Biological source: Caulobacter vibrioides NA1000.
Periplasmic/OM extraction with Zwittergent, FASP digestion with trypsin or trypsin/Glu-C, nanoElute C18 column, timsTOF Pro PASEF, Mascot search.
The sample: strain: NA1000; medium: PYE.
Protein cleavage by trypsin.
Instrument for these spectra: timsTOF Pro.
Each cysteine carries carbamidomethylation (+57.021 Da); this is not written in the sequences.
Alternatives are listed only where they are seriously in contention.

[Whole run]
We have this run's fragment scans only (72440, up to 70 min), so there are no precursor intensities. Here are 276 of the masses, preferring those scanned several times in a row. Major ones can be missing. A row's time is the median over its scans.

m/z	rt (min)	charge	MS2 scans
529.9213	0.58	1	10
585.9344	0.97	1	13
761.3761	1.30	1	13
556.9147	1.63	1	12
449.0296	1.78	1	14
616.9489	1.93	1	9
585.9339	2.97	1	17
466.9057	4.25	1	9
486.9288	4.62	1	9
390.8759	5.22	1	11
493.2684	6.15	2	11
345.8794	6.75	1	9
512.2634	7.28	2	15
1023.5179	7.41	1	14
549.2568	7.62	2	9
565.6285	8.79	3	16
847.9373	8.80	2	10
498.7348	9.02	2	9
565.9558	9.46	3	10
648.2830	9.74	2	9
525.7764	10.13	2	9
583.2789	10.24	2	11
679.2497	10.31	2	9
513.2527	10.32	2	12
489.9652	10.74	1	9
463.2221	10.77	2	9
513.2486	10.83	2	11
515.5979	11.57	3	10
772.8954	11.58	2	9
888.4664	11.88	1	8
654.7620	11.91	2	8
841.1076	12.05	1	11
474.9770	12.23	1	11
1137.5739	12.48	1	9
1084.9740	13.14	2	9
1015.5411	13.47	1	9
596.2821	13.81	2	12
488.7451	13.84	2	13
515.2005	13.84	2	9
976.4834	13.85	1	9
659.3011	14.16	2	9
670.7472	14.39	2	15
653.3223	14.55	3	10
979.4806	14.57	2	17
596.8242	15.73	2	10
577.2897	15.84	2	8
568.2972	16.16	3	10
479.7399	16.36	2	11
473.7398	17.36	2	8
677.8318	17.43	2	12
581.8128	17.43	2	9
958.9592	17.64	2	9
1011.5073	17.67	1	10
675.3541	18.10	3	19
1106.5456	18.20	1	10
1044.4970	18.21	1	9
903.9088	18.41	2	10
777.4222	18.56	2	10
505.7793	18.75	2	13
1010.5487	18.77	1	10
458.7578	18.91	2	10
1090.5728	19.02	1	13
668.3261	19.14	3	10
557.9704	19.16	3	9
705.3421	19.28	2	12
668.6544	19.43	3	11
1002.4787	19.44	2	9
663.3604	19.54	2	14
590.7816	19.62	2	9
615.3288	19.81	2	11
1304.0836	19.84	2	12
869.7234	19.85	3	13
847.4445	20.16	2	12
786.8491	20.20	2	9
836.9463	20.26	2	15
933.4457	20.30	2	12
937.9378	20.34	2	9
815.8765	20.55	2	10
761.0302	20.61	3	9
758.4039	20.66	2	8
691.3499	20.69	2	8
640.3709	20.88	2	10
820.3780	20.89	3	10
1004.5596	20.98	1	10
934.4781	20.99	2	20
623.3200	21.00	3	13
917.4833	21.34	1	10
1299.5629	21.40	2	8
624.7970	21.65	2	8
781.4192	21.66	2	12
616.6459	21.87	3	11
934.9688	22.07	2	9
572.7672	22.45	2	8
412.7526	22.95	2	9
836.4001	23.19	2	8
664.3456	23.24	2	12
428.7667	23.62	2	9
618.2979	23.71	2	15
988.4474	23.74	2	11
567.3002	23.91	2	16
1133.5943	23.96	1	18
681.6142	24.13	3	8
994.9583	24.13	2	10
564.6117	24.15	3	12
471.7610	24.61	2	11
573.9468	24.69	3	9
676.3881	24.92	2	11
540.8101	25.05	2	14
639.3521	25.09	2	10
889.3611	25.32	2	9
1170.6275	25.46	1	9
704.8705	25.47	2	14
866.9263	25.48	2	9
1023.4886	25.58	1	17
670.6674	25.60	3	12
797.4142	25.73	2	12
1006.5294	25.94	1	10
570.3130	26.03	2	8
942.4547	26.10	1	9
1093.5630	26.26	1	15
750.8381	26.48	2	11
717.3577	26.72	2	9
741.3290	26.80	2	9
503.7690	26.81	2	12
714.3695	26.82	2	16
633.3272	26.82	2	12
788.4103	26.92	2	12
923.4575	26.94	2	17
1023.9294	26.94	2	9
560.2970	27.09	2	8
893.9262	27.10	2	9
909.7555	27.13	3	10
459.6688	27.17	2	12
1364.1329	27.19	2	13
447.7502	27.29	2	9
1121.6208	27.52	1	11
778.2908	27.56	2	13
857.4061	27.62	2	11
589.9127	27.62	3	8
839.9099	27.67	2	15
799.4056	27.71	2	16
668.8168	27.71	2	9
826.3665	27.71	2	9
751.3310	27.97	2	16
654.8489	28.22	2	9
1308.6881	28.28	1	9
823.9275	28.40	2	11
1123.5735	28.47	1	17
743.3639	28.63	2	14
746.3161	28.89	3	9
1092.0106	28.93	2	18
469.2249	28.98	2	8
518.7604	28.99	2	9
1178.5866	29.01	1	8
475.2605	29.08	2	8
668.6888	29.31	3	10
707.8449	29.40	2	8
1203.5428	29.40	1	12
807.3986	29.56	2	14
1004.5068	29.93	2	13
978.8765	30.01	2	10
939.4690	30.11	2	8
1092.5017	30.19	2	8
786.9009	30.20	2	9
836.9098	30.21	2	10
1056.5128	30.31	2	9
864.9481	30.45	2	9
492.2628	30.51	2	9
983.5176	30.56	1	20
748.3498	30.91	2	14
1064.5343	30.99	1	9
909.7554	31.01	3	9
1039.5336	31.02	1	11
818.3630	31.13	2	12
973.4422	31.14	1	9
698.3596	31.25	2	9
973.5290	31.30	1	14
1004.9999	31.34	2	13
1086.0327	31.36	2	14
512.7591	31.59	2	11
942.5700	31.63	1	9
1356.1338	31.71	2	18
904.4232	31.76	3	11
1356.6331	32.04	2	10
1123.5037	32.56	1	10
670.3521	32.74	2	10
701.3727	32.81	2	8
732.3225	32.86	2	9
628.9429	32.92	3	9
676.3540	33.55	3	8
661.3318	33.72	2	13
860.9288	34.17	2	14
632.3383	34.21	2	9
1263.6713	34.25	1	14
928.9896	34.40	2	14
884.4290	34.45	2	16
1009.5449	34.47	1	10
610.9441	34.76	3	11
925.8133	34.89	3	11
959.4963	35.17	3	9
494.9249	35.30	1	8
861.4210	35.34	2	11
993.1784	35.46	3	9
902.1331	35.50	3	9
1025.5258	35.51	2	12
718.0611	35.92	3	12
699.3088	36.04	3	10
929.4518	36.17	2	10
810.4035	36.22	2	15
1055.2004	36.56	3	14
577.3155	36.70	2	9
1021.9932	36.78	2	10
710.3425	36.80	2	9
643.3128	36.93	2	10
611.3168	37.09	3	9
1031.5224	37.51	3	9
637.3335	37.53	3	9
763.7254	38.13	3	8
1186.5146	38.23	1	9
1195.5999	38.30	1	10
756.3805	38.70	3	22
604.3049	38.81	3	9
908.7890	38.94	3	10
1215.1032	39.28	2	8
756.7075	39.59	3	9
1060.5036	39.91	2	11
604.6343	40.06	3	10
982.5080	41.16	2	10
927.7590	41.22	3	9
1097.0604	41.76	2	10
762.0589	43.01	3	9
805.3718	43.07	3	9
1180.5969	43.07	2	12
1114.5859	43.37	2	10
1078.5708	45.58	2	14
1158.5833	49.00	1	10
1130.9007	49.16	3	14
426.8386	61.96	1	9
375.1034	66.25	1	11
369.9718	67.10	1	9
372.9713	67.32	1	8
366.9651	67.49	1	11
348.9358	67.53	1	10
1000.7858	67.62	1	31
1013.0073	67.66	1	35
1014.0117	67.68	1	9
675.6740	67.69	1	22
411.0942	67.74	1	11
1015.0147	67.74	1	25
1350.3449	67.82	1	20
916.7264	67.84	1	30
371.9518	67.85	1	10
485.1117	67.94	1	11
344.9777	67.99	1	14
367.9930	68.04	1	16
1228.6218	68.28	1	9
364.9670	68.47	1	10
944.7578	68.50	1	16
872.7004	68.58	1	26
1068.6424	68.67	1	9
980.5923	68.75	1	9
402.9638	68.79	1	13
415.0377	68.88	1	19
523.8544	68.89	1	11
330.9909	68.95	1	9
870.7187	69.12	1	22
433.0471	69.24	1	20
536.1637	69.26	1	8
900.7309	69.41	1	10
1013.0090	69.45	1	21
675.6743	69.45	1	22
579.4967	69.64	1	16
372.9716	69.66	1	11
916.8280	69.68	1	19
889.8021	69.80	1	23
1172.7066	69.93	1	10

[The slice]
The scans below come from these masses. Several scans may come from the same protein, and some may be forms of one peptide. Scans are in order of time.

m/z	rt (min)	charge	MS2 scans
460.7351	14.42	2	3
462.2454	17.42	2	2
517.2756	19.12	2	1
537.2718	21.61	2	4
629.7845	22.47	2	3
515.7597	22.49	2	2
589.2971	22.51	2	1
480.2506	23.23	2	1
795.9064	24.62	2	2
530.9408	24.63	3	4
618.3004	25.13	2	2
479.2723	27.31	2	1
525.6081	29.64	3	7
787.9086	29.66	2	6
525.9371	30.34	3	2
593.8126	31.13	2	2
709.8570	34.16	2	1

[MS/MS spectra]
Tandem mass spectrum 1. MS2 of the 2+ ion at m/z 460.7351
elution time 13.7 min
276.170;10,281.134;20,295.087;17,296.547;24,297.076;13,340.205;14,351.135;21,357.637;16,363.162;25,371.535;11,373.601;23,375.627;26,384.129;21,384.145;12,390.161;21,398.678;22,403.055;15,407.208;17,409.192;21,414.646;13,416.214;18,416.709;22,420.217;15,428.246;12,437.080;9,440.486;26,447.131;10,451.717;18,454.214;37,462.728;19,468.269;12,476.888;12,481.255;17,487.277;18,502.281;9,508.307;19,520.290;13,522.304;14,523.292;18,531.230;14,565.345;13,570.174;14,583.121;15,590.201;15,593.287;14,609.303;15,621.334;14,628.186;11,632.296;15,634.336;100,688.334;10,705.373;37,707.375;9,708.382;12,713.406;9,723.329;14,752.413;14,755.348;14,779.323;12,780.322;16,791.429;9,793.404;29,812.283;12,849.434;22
Interpretation: AGSANIMTR
Reliability: secure, 99%
From: TonB-dependent receptor (CCNA_01859, A0A0H3C8C8)
Peak identities: 276.170: y2+, 384.145: b5-NH3+, 407.208: y3+, 416.214: y8-H2O++, 416.709: y8-NH3++, 502.281: y4-H2O+, 520.290: y4+, 634.336: y5+, 688.334: y6-NH3+, 705.373: y6+, 849.434: y8+

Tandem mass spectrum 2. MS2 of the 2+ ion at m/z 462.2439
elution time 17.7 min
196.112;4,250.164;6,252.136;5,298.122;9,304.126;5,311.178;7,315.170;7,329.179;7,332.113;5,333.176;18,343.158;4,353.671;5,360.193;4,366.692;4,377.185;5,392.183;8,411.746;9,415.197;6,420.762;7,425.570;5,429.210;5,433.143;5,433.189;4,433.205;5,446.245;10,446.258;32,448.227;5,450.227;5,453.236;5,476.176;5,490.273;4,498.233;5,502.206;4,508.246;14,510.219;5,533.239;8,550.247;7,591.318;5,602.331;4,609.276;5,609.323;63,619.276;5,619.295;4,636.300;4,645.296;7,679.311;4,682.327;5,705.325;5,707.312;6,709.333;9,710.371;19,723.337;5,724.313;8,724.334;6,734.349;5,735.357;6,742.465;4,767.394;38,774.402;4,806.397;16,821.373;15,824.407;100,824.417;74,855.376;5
Interpretation: VGGTYLDAK
Reliability: secure, 99%
From: TonB-dependent receptor (CCNA_01859, A0A0H3C8C8)
Peak identities: 196.112: b3-H2O+, 315.170: b4+, 333.176: y3+, 392.183: internal YLD, 446.258: y4+, 453.236: precursor-H2O++, 591.318: b6+, 609.323: y5+, 710.371: y6+, 767.394: y7+, 806.397: y8-H2O+, 824.417: y8+

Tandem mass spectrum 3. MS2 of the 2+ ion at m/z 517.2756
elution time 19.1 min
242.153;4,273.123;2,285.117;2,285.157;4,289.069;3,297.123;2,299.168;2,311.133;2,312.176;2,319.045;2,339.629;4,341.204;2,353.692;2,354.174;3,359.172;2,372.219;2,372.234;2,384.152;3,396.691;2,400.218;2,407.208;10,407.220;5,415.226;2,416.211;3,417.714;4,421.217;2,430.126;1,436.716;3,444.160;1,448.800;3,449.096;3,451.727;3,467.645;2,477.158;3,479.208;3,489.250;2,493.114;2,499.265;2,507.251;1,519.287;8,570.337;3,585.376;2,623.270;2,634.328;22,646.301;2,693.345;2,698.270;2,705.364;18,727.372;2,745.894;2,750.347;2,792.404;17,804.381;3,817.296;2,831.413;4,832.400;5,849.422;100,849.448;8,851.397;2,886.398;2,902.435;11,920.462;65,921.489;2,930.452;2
Relative to scan 1, the neutral mass is about 113.08 Da heavier. The peaks in common include scan 1's y3+, y5+, y6+ and y8+.
Interpretation: IAGSANIMTR
Reliability: secure, 99%
From: TonB-dependent receptor (CCNA_01859, A0A0H3C8C8)
Peak identities: 242.153: b3+, 359.172: internal NIM, 400.218: b5+, 407.208: y3+, 416.211: y8-H2O++, 451.727: y9-H2O++, 634.328: y5+, 705.364: y6+, 792.404: y7+, 831.413: y8-H2O+, 832.400: y8-NH3+, 849.422: y8+, 902.435: y9-H2O+, 920.462: y9+

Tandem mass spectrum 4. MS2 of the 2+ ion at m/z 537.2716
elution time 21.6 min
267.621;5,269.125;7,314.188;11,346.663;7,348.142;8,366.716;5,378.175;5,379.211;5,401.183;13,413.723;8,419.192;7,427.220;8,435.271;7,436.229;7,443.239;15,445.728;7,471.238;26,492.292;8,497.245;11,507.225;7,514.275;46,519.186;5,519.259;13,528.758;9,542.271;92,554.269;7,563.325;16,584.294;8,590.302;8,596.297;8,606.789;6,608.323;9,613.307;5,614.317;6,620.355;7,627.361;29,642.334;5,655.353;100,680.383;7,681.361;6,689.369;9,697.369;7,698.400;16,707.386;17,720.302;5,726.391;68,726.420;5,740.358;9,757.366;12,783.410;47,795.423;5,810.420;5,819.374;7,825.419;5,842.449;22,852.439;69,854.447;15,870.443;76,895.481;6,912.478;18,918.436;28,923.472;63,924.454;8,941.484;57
Interpretation: YGLHAIAGSAN
Reliability: secure, 99%
From: TonB-dependent receptor (CCNA_01859, A0A0H3C8C8)
Peak identities: 401.183: y5-H2O+, 419.192: y5+, 435.271: internal LHAI, 443.239: a4+, 471.238: b4+, 514.275: a5+, 528.758: precursor-NH3++, 542.271: b5+, 627.361: a6+, 655.353: b6+, 698.400: a7+, 726.391: b7+, 740.358: y8+, 783.410: b8+, 842.449: a9+, 852.439: b9-H2O+, 870.443: b9+, 923.472: b10-H2O+, 941.484: b10+

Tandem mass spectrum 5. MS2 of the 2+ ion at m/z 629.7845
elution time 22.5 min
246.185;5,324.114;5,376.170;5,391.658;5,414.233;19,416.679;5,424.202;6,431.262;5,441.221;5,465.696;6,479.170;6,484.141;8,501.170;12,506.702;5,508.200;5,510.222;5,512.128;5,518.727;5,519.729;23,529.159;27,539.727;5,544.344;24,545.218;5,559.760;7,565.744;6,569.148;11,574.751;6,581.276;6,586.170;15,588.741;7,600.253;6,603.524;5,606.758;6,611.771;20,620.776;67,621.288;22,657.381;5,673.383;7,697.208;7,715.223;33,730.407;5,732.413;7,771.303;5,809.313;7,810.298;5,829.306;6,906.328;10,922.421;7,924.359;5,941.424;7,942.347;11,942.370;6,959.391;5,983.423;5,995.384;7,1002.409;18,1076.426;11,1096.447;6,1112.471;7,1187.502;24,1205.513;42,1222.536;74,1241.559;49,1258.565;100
Interpretation: GFNGEGEINAVK + an aluminium ion in place of three protons (+23.958 Da) (site open)
Reliability: probable, 90%
From: TonB-dependent receptor (CCNA_01859, A0A0H3C8C8)
Peak identities: 246.185: y2+, 414.233: y4-NH3+, 431.262: y4+, 512.128: b5-NH3+, 518.727: y10-H2O++, 529.159: b5+, 544.344: y5+, 569.148: b6-NH3+, 620.776: precursor-H2O++, 673.383: y6+, 697.208: b7-H2O+, 715.223: b7+, 730.407: y7+, 810.298: b8-H2O+, 922.421: y9-H2O+, 924.359: b9-H2O+, 942.347: b9+, 995.384: b10-H2O+, 1112.471: b11+, 1258.565: precursor+

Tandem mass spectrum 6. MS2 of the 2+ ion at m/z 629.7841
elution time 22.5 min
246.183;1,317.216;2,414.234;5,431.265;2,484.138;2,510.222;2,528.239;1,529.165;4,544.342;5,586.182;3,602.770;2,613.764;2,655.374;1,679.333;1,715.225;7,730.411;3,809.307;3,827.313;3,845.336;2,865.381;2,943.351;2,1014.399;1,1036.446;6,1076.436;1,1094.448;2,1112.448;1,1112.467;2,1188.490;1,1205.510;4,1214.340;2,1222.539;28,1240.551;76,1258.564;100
The same precursor as scan 5 and at about the same time. Shared peaks include that scan's b5+, b7+, b11+, y2+, y4+, y5+ and y7+.
Interpretation: GFNGEGEINAVK, carrying an aluminium ion in place of three protons (+23.958 Da) at an undetermined site
Reliability: probable, 90%
From: TonB-dependent receptor (CCNA_01859, A0A0H3C8C8)
Peak identities: 246.183: y2+, 317.216: y3+, 414.234: y4-NH3+, 431.265: y4+, 529.165: b5+, 544.342: y5+, 586.182: b6+, 655.374: y6-H2O+, 715.225: b7+, 730.411: y7+, 1036.446: y10-H2O+, 1094.448: b11-H2O+, 1112.467: b11+, 1258.564: precursor+

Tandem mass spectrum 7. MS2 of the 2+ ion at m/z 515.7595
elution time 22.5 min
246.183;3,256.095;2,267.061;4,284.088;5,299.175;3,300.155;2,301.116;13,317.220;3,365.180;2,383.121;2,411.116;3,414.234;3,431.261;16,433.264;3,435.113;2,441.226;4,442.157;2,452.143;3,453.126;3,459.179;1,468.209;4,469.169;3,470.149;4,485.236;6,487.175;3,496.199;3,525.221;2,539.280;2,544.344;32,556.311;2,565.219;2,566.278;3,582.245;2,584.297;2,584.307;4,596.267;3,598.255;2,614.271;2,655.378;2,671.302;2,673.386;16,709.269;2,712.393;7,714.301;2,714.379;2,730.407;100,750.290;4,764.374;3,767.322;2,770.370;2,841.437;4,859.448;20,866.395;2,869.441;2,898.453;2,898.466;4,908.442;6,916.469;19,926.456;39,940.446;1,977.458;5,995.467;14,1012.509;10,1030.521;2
Relative to scan 6, the neutral mass is about 228.05 Da lighter. Shared peaks include that scan's y2+, y3+, y4+, y5+ and y7+. Moved by the same mass: that scan's b5+ to 301.116 (b3+ here), b7+ to 487.175 (b5+ here).
Interpretation: NGEGEINAVK
Reliability: secure, 99%
From: TonB-dependent receptor (CCNA_01859, A0A0H3C8C8)
Peak identities: 246.183: y2+, 284.088: b3-NH3+, 300.155: internal GEI, 301.116: b3+, 317.220: y3+, 414.234: y4-NH3+, 431.261: y4+, 459.179: a5+, 469.169: b5-H2O+, 470.149: b5-NH3+, 487.175: b5+, 544.344: y5+, 582.245: b6-H2O+, 655.378: y6-H2O+, 673.386: y6+, 712.393: y7-H2O+, 714.301: b7+, 730.407: y7+, 767.322: b8-H2O+, 841.437: y8-H2O+, 859.448: y8+, 866.395: b9-H2O+, 898.466: y9-H2O+, 916.469: y9+

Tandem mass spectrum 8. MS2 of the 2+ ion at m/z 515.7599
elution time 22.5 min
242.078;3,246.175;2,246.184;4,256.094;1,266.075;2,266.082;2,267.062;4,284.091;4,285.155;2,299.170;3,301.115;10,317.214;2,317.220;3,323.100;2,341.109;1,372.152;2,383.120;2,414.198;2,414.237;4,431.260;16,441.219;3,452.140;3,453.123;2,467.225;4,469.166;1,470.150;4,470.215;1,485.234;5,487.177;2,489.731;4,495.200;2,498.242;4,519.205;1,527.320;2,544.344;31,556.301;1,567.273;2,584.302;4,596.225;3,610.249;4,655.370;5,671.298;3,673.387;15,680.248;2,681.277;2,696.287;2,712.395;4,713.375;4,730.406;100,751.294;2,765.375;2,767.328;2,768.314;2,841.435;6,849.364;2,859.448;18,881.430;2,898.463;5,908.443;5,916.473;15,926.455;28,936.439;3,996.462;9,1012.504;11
Same precursor as scan 7 and at about the same time. Shared peaks include scan 7's y2+, y3+, y4+, y5+, y6+, y7+, y8+ and y9+.
Interpretation: NGEGEINAVK
Reliability: secure, 99%
From: TonB-dependent receptor (CCNA_01859, A0A0H3C8C8)
Peak identities: 246.184: y2+, 284.091: b3-NH3+, 285.155: internal NAV, 299.170: internal INA, 301.115: b3+, 317.220: y3+, 341.109: b4-NH3+, 414.198: internal GEIN, 414.237: y4-NH3+, 431.260: y4+, 469.166: b5-H2O+, 470.150: b5-NH3+, 487.177: b5+, 527.320: y5-NH3+, 544.344: y5+, 655.370: y6-H2O+, 673.387: y6+, 696.287: b7-H2O+, 712.395: y7-H2O+, 713.375: y7-NH3+, 730.406: y7+, 767.328: b8-H2O+, 768.314: b8-NH3+, 841.435: y8-H2O+, 859.448: y8+, 898.463: y9-H2O+, 916.473: y9+

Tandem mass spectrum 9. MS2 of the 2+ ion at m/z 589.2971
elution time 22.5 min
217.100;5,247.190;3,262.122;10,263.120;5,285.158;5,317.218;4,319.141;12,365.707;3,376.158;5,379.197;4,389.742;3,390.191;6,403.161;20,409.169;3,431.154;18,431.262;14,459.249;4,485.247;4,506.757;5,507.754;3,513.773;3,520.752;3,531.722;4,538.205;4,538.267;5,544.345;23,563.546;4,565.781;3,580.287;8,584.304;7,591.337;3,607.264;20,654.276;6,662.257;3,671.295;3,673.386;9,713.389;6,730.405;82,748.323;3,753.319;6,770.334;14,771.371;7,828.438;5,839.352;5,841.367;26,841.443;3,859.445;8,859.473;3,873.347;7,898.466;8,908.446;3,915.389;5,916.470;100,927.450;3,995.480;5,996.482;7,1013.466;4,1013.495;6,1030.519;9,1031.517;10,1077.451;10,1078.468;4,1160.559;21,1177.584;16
Relative to scan 8, the neutral mass is about 147.07 Da heavier. Recurring here: that scan's y3+, y4+, y5+, y6+, y7+, y8+ and y9+.
Interpretation: FNGEGEINAVK
Reliability: secure, 99%
From: TonB-dependent receptor (CCNA_01859, A0A0H3C8C8)
Peak identities: 262.122: b2+, 285.158: internal NAV, 317.218: y3+, 319.141: b3+, 365.707: y7++, 431.154: b4-NH3+, 431.262: y4+, 506.757: y10-H2O++, 544.345: y5+, 580.287: precursor-H2O++, 673.386: y6+, 713.389: y7-NH3+, 730.405: y7+, 841.443: y8-H2O+, 859.445: y8+, 898.466: y9-H2O+, 915.389: b9-NH3+, 916.470: y9+, 1013.466: b10-H2O+, 1013.495: y10-NH3+, 1030.519: y10+, 1031.517: y10+ isotope, 1177.584: precursor+

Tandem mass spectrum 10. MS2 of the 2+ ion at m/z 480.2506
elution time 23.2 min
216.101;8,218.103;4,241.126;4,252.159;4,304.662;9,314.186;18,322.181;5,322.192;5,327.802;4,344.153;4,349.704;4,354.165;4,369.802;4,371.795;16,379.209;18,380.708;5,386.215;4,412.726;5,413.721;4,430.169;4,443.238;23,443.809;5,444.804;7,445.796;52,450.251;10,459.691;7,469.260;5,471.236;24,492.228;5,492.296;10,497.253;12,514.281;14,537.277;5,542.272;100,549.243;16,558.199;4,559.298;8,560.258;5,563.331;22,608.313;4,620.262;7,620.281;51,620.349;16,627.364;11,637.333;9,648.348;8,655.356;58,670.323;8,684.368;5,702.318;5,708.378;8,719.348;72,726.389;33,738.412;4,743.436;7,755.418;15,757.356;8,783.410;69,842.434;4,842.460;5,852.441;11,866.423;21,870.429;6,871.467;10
Relative to scan 4, the neutral mass is about 114.04 Da lighter. Recurring here: that scan's b4+, b5+, b6+, b7+ and b8+.
Interpretation: YGLHAIAGSA
Reliability: probable, 95%
From: TonB-dependent receptor (CCNA_01859, A0A0H3C8C8)
Peak identities: 216.101: y3-H2O+, 304.662: y7-H2O++, 379.209: internal GLHA, 443.238: a4+, 471.236: b4+, 542.272: b5+, 608.313: y7-H2O+, 627.364: a6+, 655.356: b6+, 708.378: b7-H2O+, 726.389: b7+, 755.418: a8+, 783.410: b8+, 852.441: b9-H2O+

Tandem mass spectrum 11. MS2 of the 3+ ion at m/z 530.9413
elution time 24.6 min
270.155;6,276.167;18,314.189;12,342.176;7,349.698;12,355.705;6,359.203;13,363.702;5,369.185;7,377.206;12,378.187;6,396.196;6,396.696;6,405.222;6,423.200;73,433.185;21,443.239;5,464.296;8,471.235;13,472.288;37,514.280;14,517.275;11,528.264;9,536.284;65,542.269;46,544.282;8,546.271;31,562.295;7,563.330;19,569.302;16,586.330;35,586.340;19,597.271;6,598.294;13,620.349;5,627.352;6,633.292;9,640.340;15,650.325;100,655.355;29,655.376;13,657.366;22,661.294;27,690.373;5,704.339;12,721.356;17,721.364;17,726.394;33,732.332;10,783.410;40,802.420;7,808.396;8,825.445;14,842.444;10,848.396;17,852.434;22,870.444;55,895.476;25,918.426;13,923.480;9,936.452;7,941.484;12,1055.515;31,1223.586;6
Relative to scan 4, this peptide measures about 517.27 Da heavier. Shared peaks include that scan's b4+, b5+, b6+, b7+, b8+, b9+ and b10+. Shifted by that mass: scan 4's y5+ to 936.452 (y9+ here).
Interpretation: YGLHAIAGSANIM(ox)TR
Reliability: secure, 99%
From: TonB-dependent receptor (CCNA_01859, A0A0H3C8C8)
Peak identities: 276.167: y2+, 359.203: y3-CH4SO+, 363.702: b7++, 423.200: y3+, 443.239: a4+, 471.235: b4+, 472.288: y4-CH4SO+, 528.264: b11++, 536.284: y4+, 542.269: b5+, 586.330: y5-CH4SO+, 633.292: y5-NH3+, 650.325: y5+, 655.355: b6+, 657.366: y6-CH4SO+, 704.339: y6-NH3+, 721.364: y6+, 726.394: b7+, 783.410: b8+, 808.396: y7+, 842.444: a9+, 848.396: y8-NH3+, 852.434: b9-H2O+, 870.444: b9+, 923.480: b10-H2O+, 936.452: y9+, 941.484: b10+, 1055.515: b11+

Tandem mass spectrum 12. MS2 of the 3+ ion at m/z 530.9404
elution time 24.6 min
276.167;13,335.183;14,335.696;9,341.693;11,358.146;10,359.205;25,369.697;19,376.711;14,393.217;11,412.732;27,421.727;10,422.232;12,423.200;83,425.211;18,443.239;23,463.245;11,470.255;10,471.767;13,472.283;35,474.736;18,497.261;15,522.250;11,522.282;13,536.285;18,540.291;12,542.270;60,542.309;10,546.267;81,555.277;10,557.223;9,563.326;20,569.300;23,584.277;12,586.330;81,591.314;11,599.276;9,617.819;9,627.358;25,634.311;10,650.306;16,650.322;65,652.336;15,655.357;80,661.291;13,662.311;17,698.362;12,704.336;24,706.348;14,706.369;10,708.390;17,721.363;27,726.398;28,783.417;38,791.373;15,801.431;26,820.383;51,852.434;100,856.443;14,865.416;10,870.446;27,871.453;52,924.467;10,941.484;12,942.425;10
Same precursor as scan 11 and at about the same time. Recurring here: that scan's b8+, b9+, b10+, y2+, y3+, y4+, y5+ and y6+.
Interpretation: YGLHAIAGSANIM(ox)TR
Reliability: secure, 99%
From: TonB-dependent receptor (CCNA_01859, A0A0H3C8C8)
Peak identities: 276.167: y2+, 359.205: y3-CH4SO+, 423.200: y3+, 536.285: y4+, 542.270: b5+, 586.330: y5-CH4SO+, 627.358: a6+, 650.322: y5+, 655.357: b6+, 704.336: y6-NH3+, 708.390: b7-H2O+, 721.363: y6+, 726.398: b7+, 783.417: b8+, 791.373: y7-NH3+, 852.434: b9-H2O+, 865.416: y8+, 870.446: b9+, 941.484: b10+

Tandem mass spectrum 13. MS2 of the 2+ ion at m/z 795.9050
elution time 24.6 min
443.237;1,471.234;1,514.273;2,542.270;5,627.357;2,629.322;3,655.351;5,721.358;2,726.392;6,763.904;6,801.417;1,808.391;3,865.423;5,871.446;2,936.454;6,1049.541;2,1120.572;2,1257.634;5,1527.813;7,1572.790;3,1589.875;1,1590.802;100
The same neutral mass as scan 12, at another charge and at about the same time. Shared peaks include that scan's b5+, b6+, b7+, y6+ and y8+.
Interpretation: YGLHAIAGSANIM(ox)TR
Reliability: secure, 99%
From: TonB-dependent receptor (CCNA_01859, A0A0H3C8C8)
Peak identities: 443.237: a4+, 471.234: b4+, 514.273: a5+, 542.270: b5+, 627.357: a6+, 629.322: y12++, 655.351: b6+, 721.358: y6+, 726.392: b7+, 763.904: precursor-CH4SO++, 801.417: y8-CH4SO+, 808.391: y7+, 865.423: y8+, 936.454: y9+, 1049.541: y10+, 1120.572: y11+, 1257.634: y12+, 1590.802: precursor+

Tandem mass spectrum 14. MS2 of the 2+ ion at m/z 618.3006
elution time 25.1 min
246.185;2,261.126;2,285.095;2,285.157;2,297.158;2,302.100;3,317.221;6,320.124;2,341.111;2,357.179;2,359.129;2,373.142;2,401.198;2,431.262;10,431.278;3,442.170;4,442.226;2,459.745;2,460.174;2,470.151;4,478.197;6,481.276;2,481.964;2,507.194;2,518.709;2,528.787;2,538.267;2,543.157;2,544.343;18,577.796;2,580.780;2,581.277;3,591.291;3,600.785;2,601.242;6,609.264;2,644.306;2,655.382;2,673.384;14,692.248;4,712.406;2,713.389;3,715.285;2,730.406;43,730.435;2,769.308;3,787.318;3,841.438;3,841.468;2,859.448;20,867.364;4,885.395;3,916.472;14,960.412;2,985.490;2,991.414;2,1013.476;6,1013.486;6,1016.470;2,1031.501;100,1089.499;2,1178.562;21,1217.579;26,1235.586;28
Relative to scan 6, the neutral mass is about 22.97 Da lighter. Recurring here: that scan's y2+, y3+, y4+, y5+ and y7+. Moved by the same mass: scan 6's b7+ to 692.248, b11+ to 1089.499.
Interpretation: GFN(deam)GEGEINAVK
Reliability: secure, 99%
From: TonB-dependent receptor (CCNA_01859, A0A0H3C8C8)
Peak identities: 246.185: y2+, 285.157: internal NAV, 302.100: internal N(deam)GE, 317.221: y3+, 320.124: b3+, 357.179: internal EIN, 359.129: b4-H2O+, 431.262: y4+, 544.343: y5+, 580.780: y11-H2O++, 581.277: y11-NH3++, 655.382: y6-H2O+, 673.384: y6+, 692.248: b7+, 712.406: y7-H2O+, 713.389: y7-NH3+, 730.406: y7+, 787.318: b8-H2O+, 841.438: y8-H2O+, 859.448: y8+, 916.472: y9+, 1013.486: y10-H2O+, 1031.501: y10+, 1089.499: b11+, 1178.562: y11+, 1235.586: precursor+

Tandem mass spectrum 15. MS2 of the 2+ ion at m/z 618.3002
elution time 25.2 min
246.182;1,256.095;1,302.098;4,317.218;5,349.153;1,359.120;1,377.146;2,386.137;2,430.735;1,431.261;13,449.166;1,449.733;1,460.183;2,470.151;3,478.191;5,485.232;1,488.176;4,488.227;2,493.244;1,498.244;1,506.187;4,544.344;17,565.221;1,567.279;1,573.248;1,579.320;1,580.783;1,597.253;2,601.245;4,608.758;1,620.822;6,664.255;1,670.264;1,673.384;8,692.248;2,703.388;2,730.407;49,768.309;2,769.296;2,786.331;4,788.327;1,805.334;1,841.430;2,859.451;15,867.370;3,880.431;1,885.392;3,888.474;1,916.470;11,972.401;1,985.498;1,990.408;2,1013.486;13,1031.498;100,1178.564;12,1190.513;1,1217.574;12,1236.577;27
Same precursor as scan 14 and at about the same time. Recurring here: that scan's y4+, y5+, y6+, y7+, y8+, y9+, y10+ and y11+.
Interpretation: GFN(deam)GEGEINAVK
Reliability: secure, 99%
From: TonB-dependent receptor (CCNA_01859, A0A0H3C8C8)
Peak identities: 246.182: y2+, 302.098: internal N(deam)GE, 317.218: y3+, 349.153: a4+, 359.120: internal N(deam)GEG, 377.146: b4+, 431.261: y4+, 449.166: internal FN(deam)GE, 449.733: y9-H2O++, 478.191: a5+, 488.176: b5-H2O+, 506.187: b5+, 544.344: y5+, 580.783: y11-H2O++, 664.255: a7+, 673.384: y6+, 692.248: b7+, 730.407: y7+, 805.334: b8+, 841.430: y8-H2O+, 859.451: y8+, 916.470: y9+, 972.401: b10-H2O+, 990.408: b10+, 1013.486: y10-H2O+, 1031.498: y10+, 1178.564: y11+

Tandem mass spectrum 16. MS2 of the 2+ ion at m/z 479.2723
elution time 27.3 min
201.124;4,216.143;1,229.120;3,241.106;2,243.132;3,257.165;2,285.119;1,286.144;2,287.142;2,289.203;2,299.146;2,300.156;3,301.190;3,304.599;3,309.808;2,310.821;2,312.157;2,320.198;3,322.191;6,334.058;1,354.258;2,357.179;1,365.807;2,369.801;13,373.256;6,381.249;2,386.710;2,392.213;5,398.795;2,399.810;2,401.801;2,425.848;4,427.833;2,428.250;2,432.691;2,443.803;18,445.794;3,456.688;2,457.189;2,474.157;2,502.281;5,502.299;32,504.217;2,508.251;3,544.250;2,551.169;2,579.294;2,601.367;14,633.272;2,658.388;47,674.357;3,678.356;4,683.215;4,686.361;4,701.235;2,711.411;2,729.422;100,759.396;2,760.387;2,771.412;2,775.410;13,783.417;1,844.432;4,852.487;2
Interpretation: DIAGVEVVR
Reliability: secure, 99%
From: TonB-dependent receptor (CCNA_01859, A0A0H3C8C8)
Peak identities: 201.124: a2+, 229.120: b2+, 257.165: y2-NH3+, 300.156: b3+, 301.190: y5++, 357.179: b4+, 373.256: y3+, 502.299: y4+, 601.367: y5+, 658.388: y6+, 711.411: y7-H2O+, 729.422: y7+, 783.417: b8+

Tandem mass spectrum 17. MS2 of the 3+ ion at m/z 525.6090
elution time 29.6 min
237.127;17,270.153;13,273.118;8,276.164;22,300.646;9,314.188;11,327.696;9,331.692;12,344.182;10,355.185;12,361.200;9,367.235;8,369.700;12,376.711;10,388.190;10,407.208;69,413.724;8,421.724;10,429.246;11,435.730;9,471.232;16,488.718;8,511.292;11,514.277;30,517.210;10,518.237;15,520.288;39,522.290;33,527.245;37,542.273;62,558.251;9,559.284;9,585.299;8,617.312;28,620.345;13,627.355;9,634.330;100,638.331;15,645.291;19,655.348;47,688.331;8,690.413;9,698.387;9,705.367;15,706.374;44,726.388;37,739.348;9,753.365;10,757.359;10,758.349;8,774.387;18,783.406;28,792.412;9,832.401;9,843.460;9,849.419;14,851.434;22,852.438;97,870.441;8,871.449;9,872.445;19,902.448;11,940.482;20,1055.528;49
Against scan 13, the neutral mass is about 15.99 Da lighter. The peaks in common include that scan's b4+, b5+, b6+ and b7+. Shifted by that mass: scan 13's y6+ to 705.367, y8+ to 849.419.
Interpretation: YGLHAIAGSANIMTR
Reliability: secure, 99%
From: TonB-dependent receptor (CCNA_01859, A0A0H3C8C8)
Peak identities: 273.118: internal SAN, 276.164: y2+, 344.182: y6-H2O++, 388.190: y7-NH3++, 407.208: y3+, 435.730: b9++, 471.232: b4+, 514.277: a5+, 520.288: y4+, 542.273: b5+, 617.312: y5-NH3+, 627.355: a6+, 634.330: y5+, 655.348: b6+, 688.331: y6-NH3+, 705.367: y6+, 706.374: y14++, 726.388: b7+, 774.387: y7-H2O+, 783.406: b8+, 832.401: y8-NH3+, 849.419: y8+, 852.438: b9-H2O+, 870.441: b9+, 871.449: b9+ isotope, 902.448: y9-H2O+, 1055.528: b11+

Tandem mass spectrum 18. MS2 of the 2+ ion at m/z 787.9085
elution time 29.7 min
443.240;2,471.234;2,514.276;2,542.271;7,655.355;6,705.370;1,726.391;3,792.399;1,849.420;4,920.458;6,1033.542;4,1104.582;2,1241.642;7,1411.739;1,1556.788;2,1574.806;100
The same neutral mass as scan 17, in a different charge state and at about the same time. The peaks in common include that scan's b4+, b5+, b6+, b7+, y6+ and y8+.
Interpretation: YGLHAIAGSANIMTR
Reliability: secure, 99%
From: TonB-dependent receptor (CCNA_01859, A0A0H3C8C8)
Peak identities: 443.240: a4+, 471.234: b4+, 514.276: a5+, 542.271: b5+, 655.355: b6+, 705.370: y6+, 726.391: b7+, 792.399: y7+, 849.420: y8+, 920.458: y9+, 1033.542: y10+, 1104.582: y11+, 1241.642: y12+, 1411.739: y14+, 1574.806: precursor+

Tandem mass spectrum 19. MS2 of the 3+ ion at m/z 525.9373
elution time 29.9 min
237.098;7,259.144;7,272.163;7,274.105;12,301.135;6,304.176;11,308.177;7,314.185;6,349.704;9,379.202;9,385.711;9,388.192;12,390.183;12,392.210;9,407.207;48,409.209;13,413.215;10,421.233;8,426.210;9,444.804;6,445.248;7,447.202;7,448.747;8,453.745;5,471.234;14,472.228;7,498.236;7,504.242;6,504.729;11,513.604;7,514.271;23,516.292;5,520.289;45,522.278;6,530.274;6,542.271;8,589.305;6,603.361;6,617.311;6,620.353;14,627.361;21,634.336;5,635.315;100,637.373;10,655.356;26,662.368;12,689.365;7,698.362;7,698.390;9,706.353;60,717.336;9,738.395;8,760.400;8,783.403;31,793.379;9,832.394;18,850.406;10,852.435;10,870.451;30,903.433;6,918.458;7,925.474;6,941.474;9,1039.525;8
Against scan 17, the neutral mass is about 0.98 Da heavier. Shared peaks include scan 17's b4+, b5+, b6+, b8+, b9+, y3+ and y4+. Moved by the same mass: that scan's y5+ to 635.315, y6+ to 706.353, y8+ to 850.406.
Interpretation: YGLHAIAGSAN(deam)IMTR
Reliability: secure, 99%
From: TonB-dependent receptor (CCNA_01859, A0A0H3C8C8)
Peak identities: 259.144: y2-NH3+, 388.192: y7-H2O++, 390.183: y3-NH3+, 392.210: b8++, 407.207: y3+, 471.234: b4+, 520.289: y4+, 542.271: b5+, 617.311: y5-H2O+, 627.361: a6+, 635.315: y5+, 655.356: b6+, 698.362: y14-NH3++, 706.353: y6+, 783.403: b8+, 793.379: y7+, 832.394: y8-H2O+, 850.406: y8+, 852.435: b9-H2O+, 870.451: b9+, 903.433: y9-H2O+, 941.474: b10+

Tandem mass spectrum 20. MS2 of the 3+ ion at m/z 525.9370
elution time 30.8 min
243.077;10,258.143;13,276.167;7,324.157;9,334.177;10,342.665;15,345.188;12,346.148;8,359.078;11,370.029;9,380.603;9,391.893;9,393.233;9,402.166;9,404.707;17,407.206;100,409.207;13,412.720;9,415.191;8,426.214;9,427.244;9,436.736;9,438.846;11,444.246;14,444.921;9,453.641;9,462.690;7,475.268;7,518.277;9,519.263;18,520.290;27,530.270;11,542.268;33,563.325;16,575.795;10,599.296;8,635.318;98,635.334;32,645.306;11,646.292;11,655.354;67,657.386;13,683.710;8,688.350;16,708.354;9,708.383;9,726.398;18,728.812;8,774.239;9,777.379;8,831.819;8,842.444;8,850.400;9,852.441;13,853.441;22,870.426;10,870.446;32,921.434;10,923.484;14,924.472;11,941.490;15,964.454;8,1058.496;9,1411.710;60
The same precursor as scan 19. Recurring here: that scan's b5+, b6+, b9+, b10+, y3+, y4+, y5+ and y8+.
Interpretation: YGLHAIAGSAN(deam)IMTR
Reliability: secure, 99%
From: TonB-dependent receptor (CCNA_01859, A0A0H3C8C8)
Peak identities: 276.167: y2+, 334.177: b3+, 407.206: y3+, 520.290: y4+, 542.268: b5+, 635.318: y5+, 655.354: b6+, 688.350: y6-H2O+, 708.383: b7-H2O+, 726.398: b7+, 850.400: y8+, 852.441: b9-H2O+, 870.446: b9+, 921.434: y9+, 923.484: b10-H2O+, 941.490: b10+

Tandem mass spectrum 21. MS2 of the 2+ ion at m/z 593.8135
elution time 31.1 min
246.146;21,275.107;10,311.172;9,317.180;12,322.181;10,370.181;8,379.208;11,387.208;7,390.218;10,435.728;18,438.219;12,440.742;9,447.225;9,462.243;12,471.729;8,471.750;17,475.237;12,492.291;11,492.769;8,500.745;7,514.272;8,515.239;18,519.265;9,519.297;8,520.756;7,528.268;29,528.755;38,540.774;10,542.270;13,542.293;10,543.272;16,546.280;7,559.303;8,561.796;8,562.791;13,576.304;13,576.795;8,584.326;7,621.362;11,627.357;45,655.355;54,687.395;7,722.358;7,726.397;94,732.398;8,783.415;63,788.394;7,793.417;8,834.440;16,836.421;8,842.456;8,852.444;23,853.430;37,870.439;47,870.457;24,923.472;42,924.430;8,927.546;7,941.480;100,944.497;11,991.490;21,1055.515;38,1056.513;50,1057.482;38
Against scan 4, this peptide measures about 113.08 Da heavier. Recurring here: scan 4's b5+, b6+, b7+, b8+, b9+ and b10+.
Interpretation: YGLHAIAGSANI
Reliability: secure, 99%
From: TonB-dependent receptor (CCNA_01859, A0A0H3C8C8)
Peak identities: 246.146: y2+, 317.180: y3+, 379.208: internal GLHA, 435.728: b9++, 462.243: b10-H2O++, 514.272: y6-H2O+, 515.239: y6-NH3+, 519.265: b11-H2O++, 528.268: b11++, 542.270: b5+, 627.357: y7-H2O+, 655.355: b6+, 726.397: b7+, 783.415: b8+, 836.421: y9-NH3+, 842.456: a9+, 852.444: b9-H2O+, 870.439: b9+, 923.472: b10-H2O+, 941.480: b10+, 1055.515: b11+, 1056.513: b11+ isotope

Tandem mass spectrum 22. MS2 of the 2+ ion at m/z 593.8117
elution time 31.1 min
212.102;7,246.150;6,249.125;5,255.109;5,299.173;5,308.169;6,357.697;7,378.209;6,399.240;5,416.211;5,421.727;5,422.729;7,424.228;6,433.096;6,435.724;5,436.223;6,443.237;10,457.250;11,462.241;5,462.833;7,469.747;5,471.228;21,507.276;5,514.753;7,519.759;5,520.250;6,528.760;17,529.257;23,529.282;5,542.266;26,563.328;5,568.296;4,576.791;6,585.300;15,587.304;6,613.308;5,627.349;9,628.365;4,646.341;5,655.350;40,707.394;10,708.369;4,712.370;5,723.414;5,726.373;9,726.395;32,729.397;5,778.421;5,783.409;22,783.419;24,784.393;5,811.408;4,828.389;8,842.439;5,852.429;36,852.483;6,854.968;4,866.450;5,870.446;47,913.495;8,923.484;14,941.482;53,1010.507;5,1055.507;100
Same precursor as scan 21 and at about the same time. The peaks in common include that scan's b5+, b6+, b7+, b8+, b9+, b9++, b10+ and b11+.
Interpretation: YGLHAIAGSANI
Reliability: secure, 99%
From: TonB-dependent receptor (CCNA_01859, A0A0H3C8C8)
Peak identities: 308.169: internal GLH, 435.724: b9++, 443.237: a4+, 462.241: b10-H2O++, 471.228: b4+, 519.759: b11-NH3++, 542.266: b5+, 585.300: precursor-NH3++, 627.349: y7-H2O+, 655.350: b6+, 708.369: b7-H2O+, 726.395: b7+, 783.419: b8+, 852.429: b9-H2O+, 870.446: b9+, 923.484: b10-H2O+, 941.482: b10+, 1055.507: b11+

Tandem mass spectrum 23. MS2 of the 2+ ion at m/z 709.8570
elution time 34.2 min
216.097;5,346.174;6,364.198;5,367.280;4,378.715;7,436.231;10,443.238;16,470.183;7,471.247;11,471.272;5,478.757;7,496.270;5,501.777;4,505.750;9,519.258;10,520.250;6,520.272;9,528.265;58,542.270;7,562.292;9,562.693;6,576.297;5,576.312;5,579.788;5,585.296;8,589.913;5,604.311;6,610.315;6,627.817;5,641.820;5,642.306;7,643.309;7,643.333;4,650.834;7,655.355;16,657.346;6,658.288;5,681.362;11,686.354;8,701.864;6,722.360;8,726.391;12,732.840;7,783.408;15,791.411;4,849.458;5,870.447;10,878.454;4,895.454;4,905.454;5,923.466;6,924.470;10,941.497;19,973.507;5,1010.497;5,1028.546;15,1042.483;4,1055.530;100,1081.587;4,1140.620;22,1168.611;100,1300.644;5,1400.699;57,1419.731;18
Against scan 18, this peptide measures about 156.10 Da lighter. Recurring here: scan 18's b5+, b6+ and b7+.
Interpretation: YGLHAIAGSANIMT
Reliability: secure, 99%
From: TonB-dependent receptor (CCNA_01859, A0A0H3C8C8)
Peak identities: 216.097: internal AGS, 346.174: y3-H2O+, 471.247: b10++, 519.258: b11-H2O++, 528.265: b11++, 542.270: b5+, 576.297: b12-NH3++, 641.820: b13-NH3++, 655.355: b6+, 726.391: b7+, 783.408: b8+, 870.447: b9+, 923.466: b10-H2O+, 941.497: b10+, 1055.530: b11+, 1140.620: a12+, 1168.611: b12+

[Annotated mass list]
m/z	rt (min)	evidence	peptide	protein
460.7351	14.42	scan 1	AGSANIMTR	TonB-dependent receptor (A0A0H3C8C8)
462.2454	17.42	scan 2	VGGTYLDAK	TonB-dependent receptor (A0A0H3C8C8)
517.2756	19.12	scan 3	IAGSANIMTR	TonB-dependent receptor (A0A0H3C8C8)
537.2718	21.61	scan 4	YGLHAIAGSAN	TonB-dependent receptor (A0A0H3C8C8)
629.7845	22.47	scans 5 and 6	GFNGEGEINAVK, carrying an aluminium ion in place of three protons (+23.958 Da) at an undetermined site	TonB-dependent receptor (A0A0H3C8C8)
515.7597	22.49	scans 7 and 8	NGEGEINAVK	TonB-dependent receptor (A0A0H3C8C8)
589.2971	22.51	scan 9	FNGEGEINAVK	TonB-dependent receptor (A0A0H3C8C8)
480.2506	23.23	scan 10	YGLHAIAGSA	TonB-dependent receptor (A0A0H3C8C8)
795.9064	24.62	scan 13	YGLHAIAGSANIM(ox)TR	TonB-dependent receptor (A0A0H3C8C8)
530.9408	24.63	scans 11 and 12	YGLHAIAGSANIM(ox)TR	TonB-dependent receptor (A0A0H3C8C8)
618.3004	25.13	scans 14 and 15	GFN(deam)GEGEINAVK	TonB-dependent receptor (A0A0H3C8C8)
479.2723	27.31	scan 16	DIAGVEVVR	TonB-dependent receptor (A0A0H3C8C8)
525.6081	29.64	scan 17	YGLHAIAGSANIMTR	TonB-dependent receptor (A0A0H3C8C8)
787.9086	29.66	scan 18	YGLHAIAGSANIMTR	TonB-dependent receptor (A0A0H3C8C8)
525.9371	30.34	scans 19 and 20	YGLHAIAGSAN(deam)IMTR	TonB-dependent receptor (A0A0H3C8C8)
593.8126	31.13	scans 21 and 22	YGLHAIAGSANI	TonB-dependent receptor (A0A0H3C8C8)
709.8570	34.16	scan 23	YGLHAIAGSANIMT	TonB-dependent receptor (A0A0H3C8C8)

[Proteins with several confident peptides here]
- Scans 1, 2, 3, 4, 5, 6, 7, 8, 9, 10, 11, 12, 13, 14, 15, 16, 17, 18, 19, 20, 21, 22 and 23: 12 peptides of TonB-dependent receptor (CCNA_01859, A0A0H3C8C8). These scans cover residues 104-115, 140-148 and 155-178 of its 677 residues.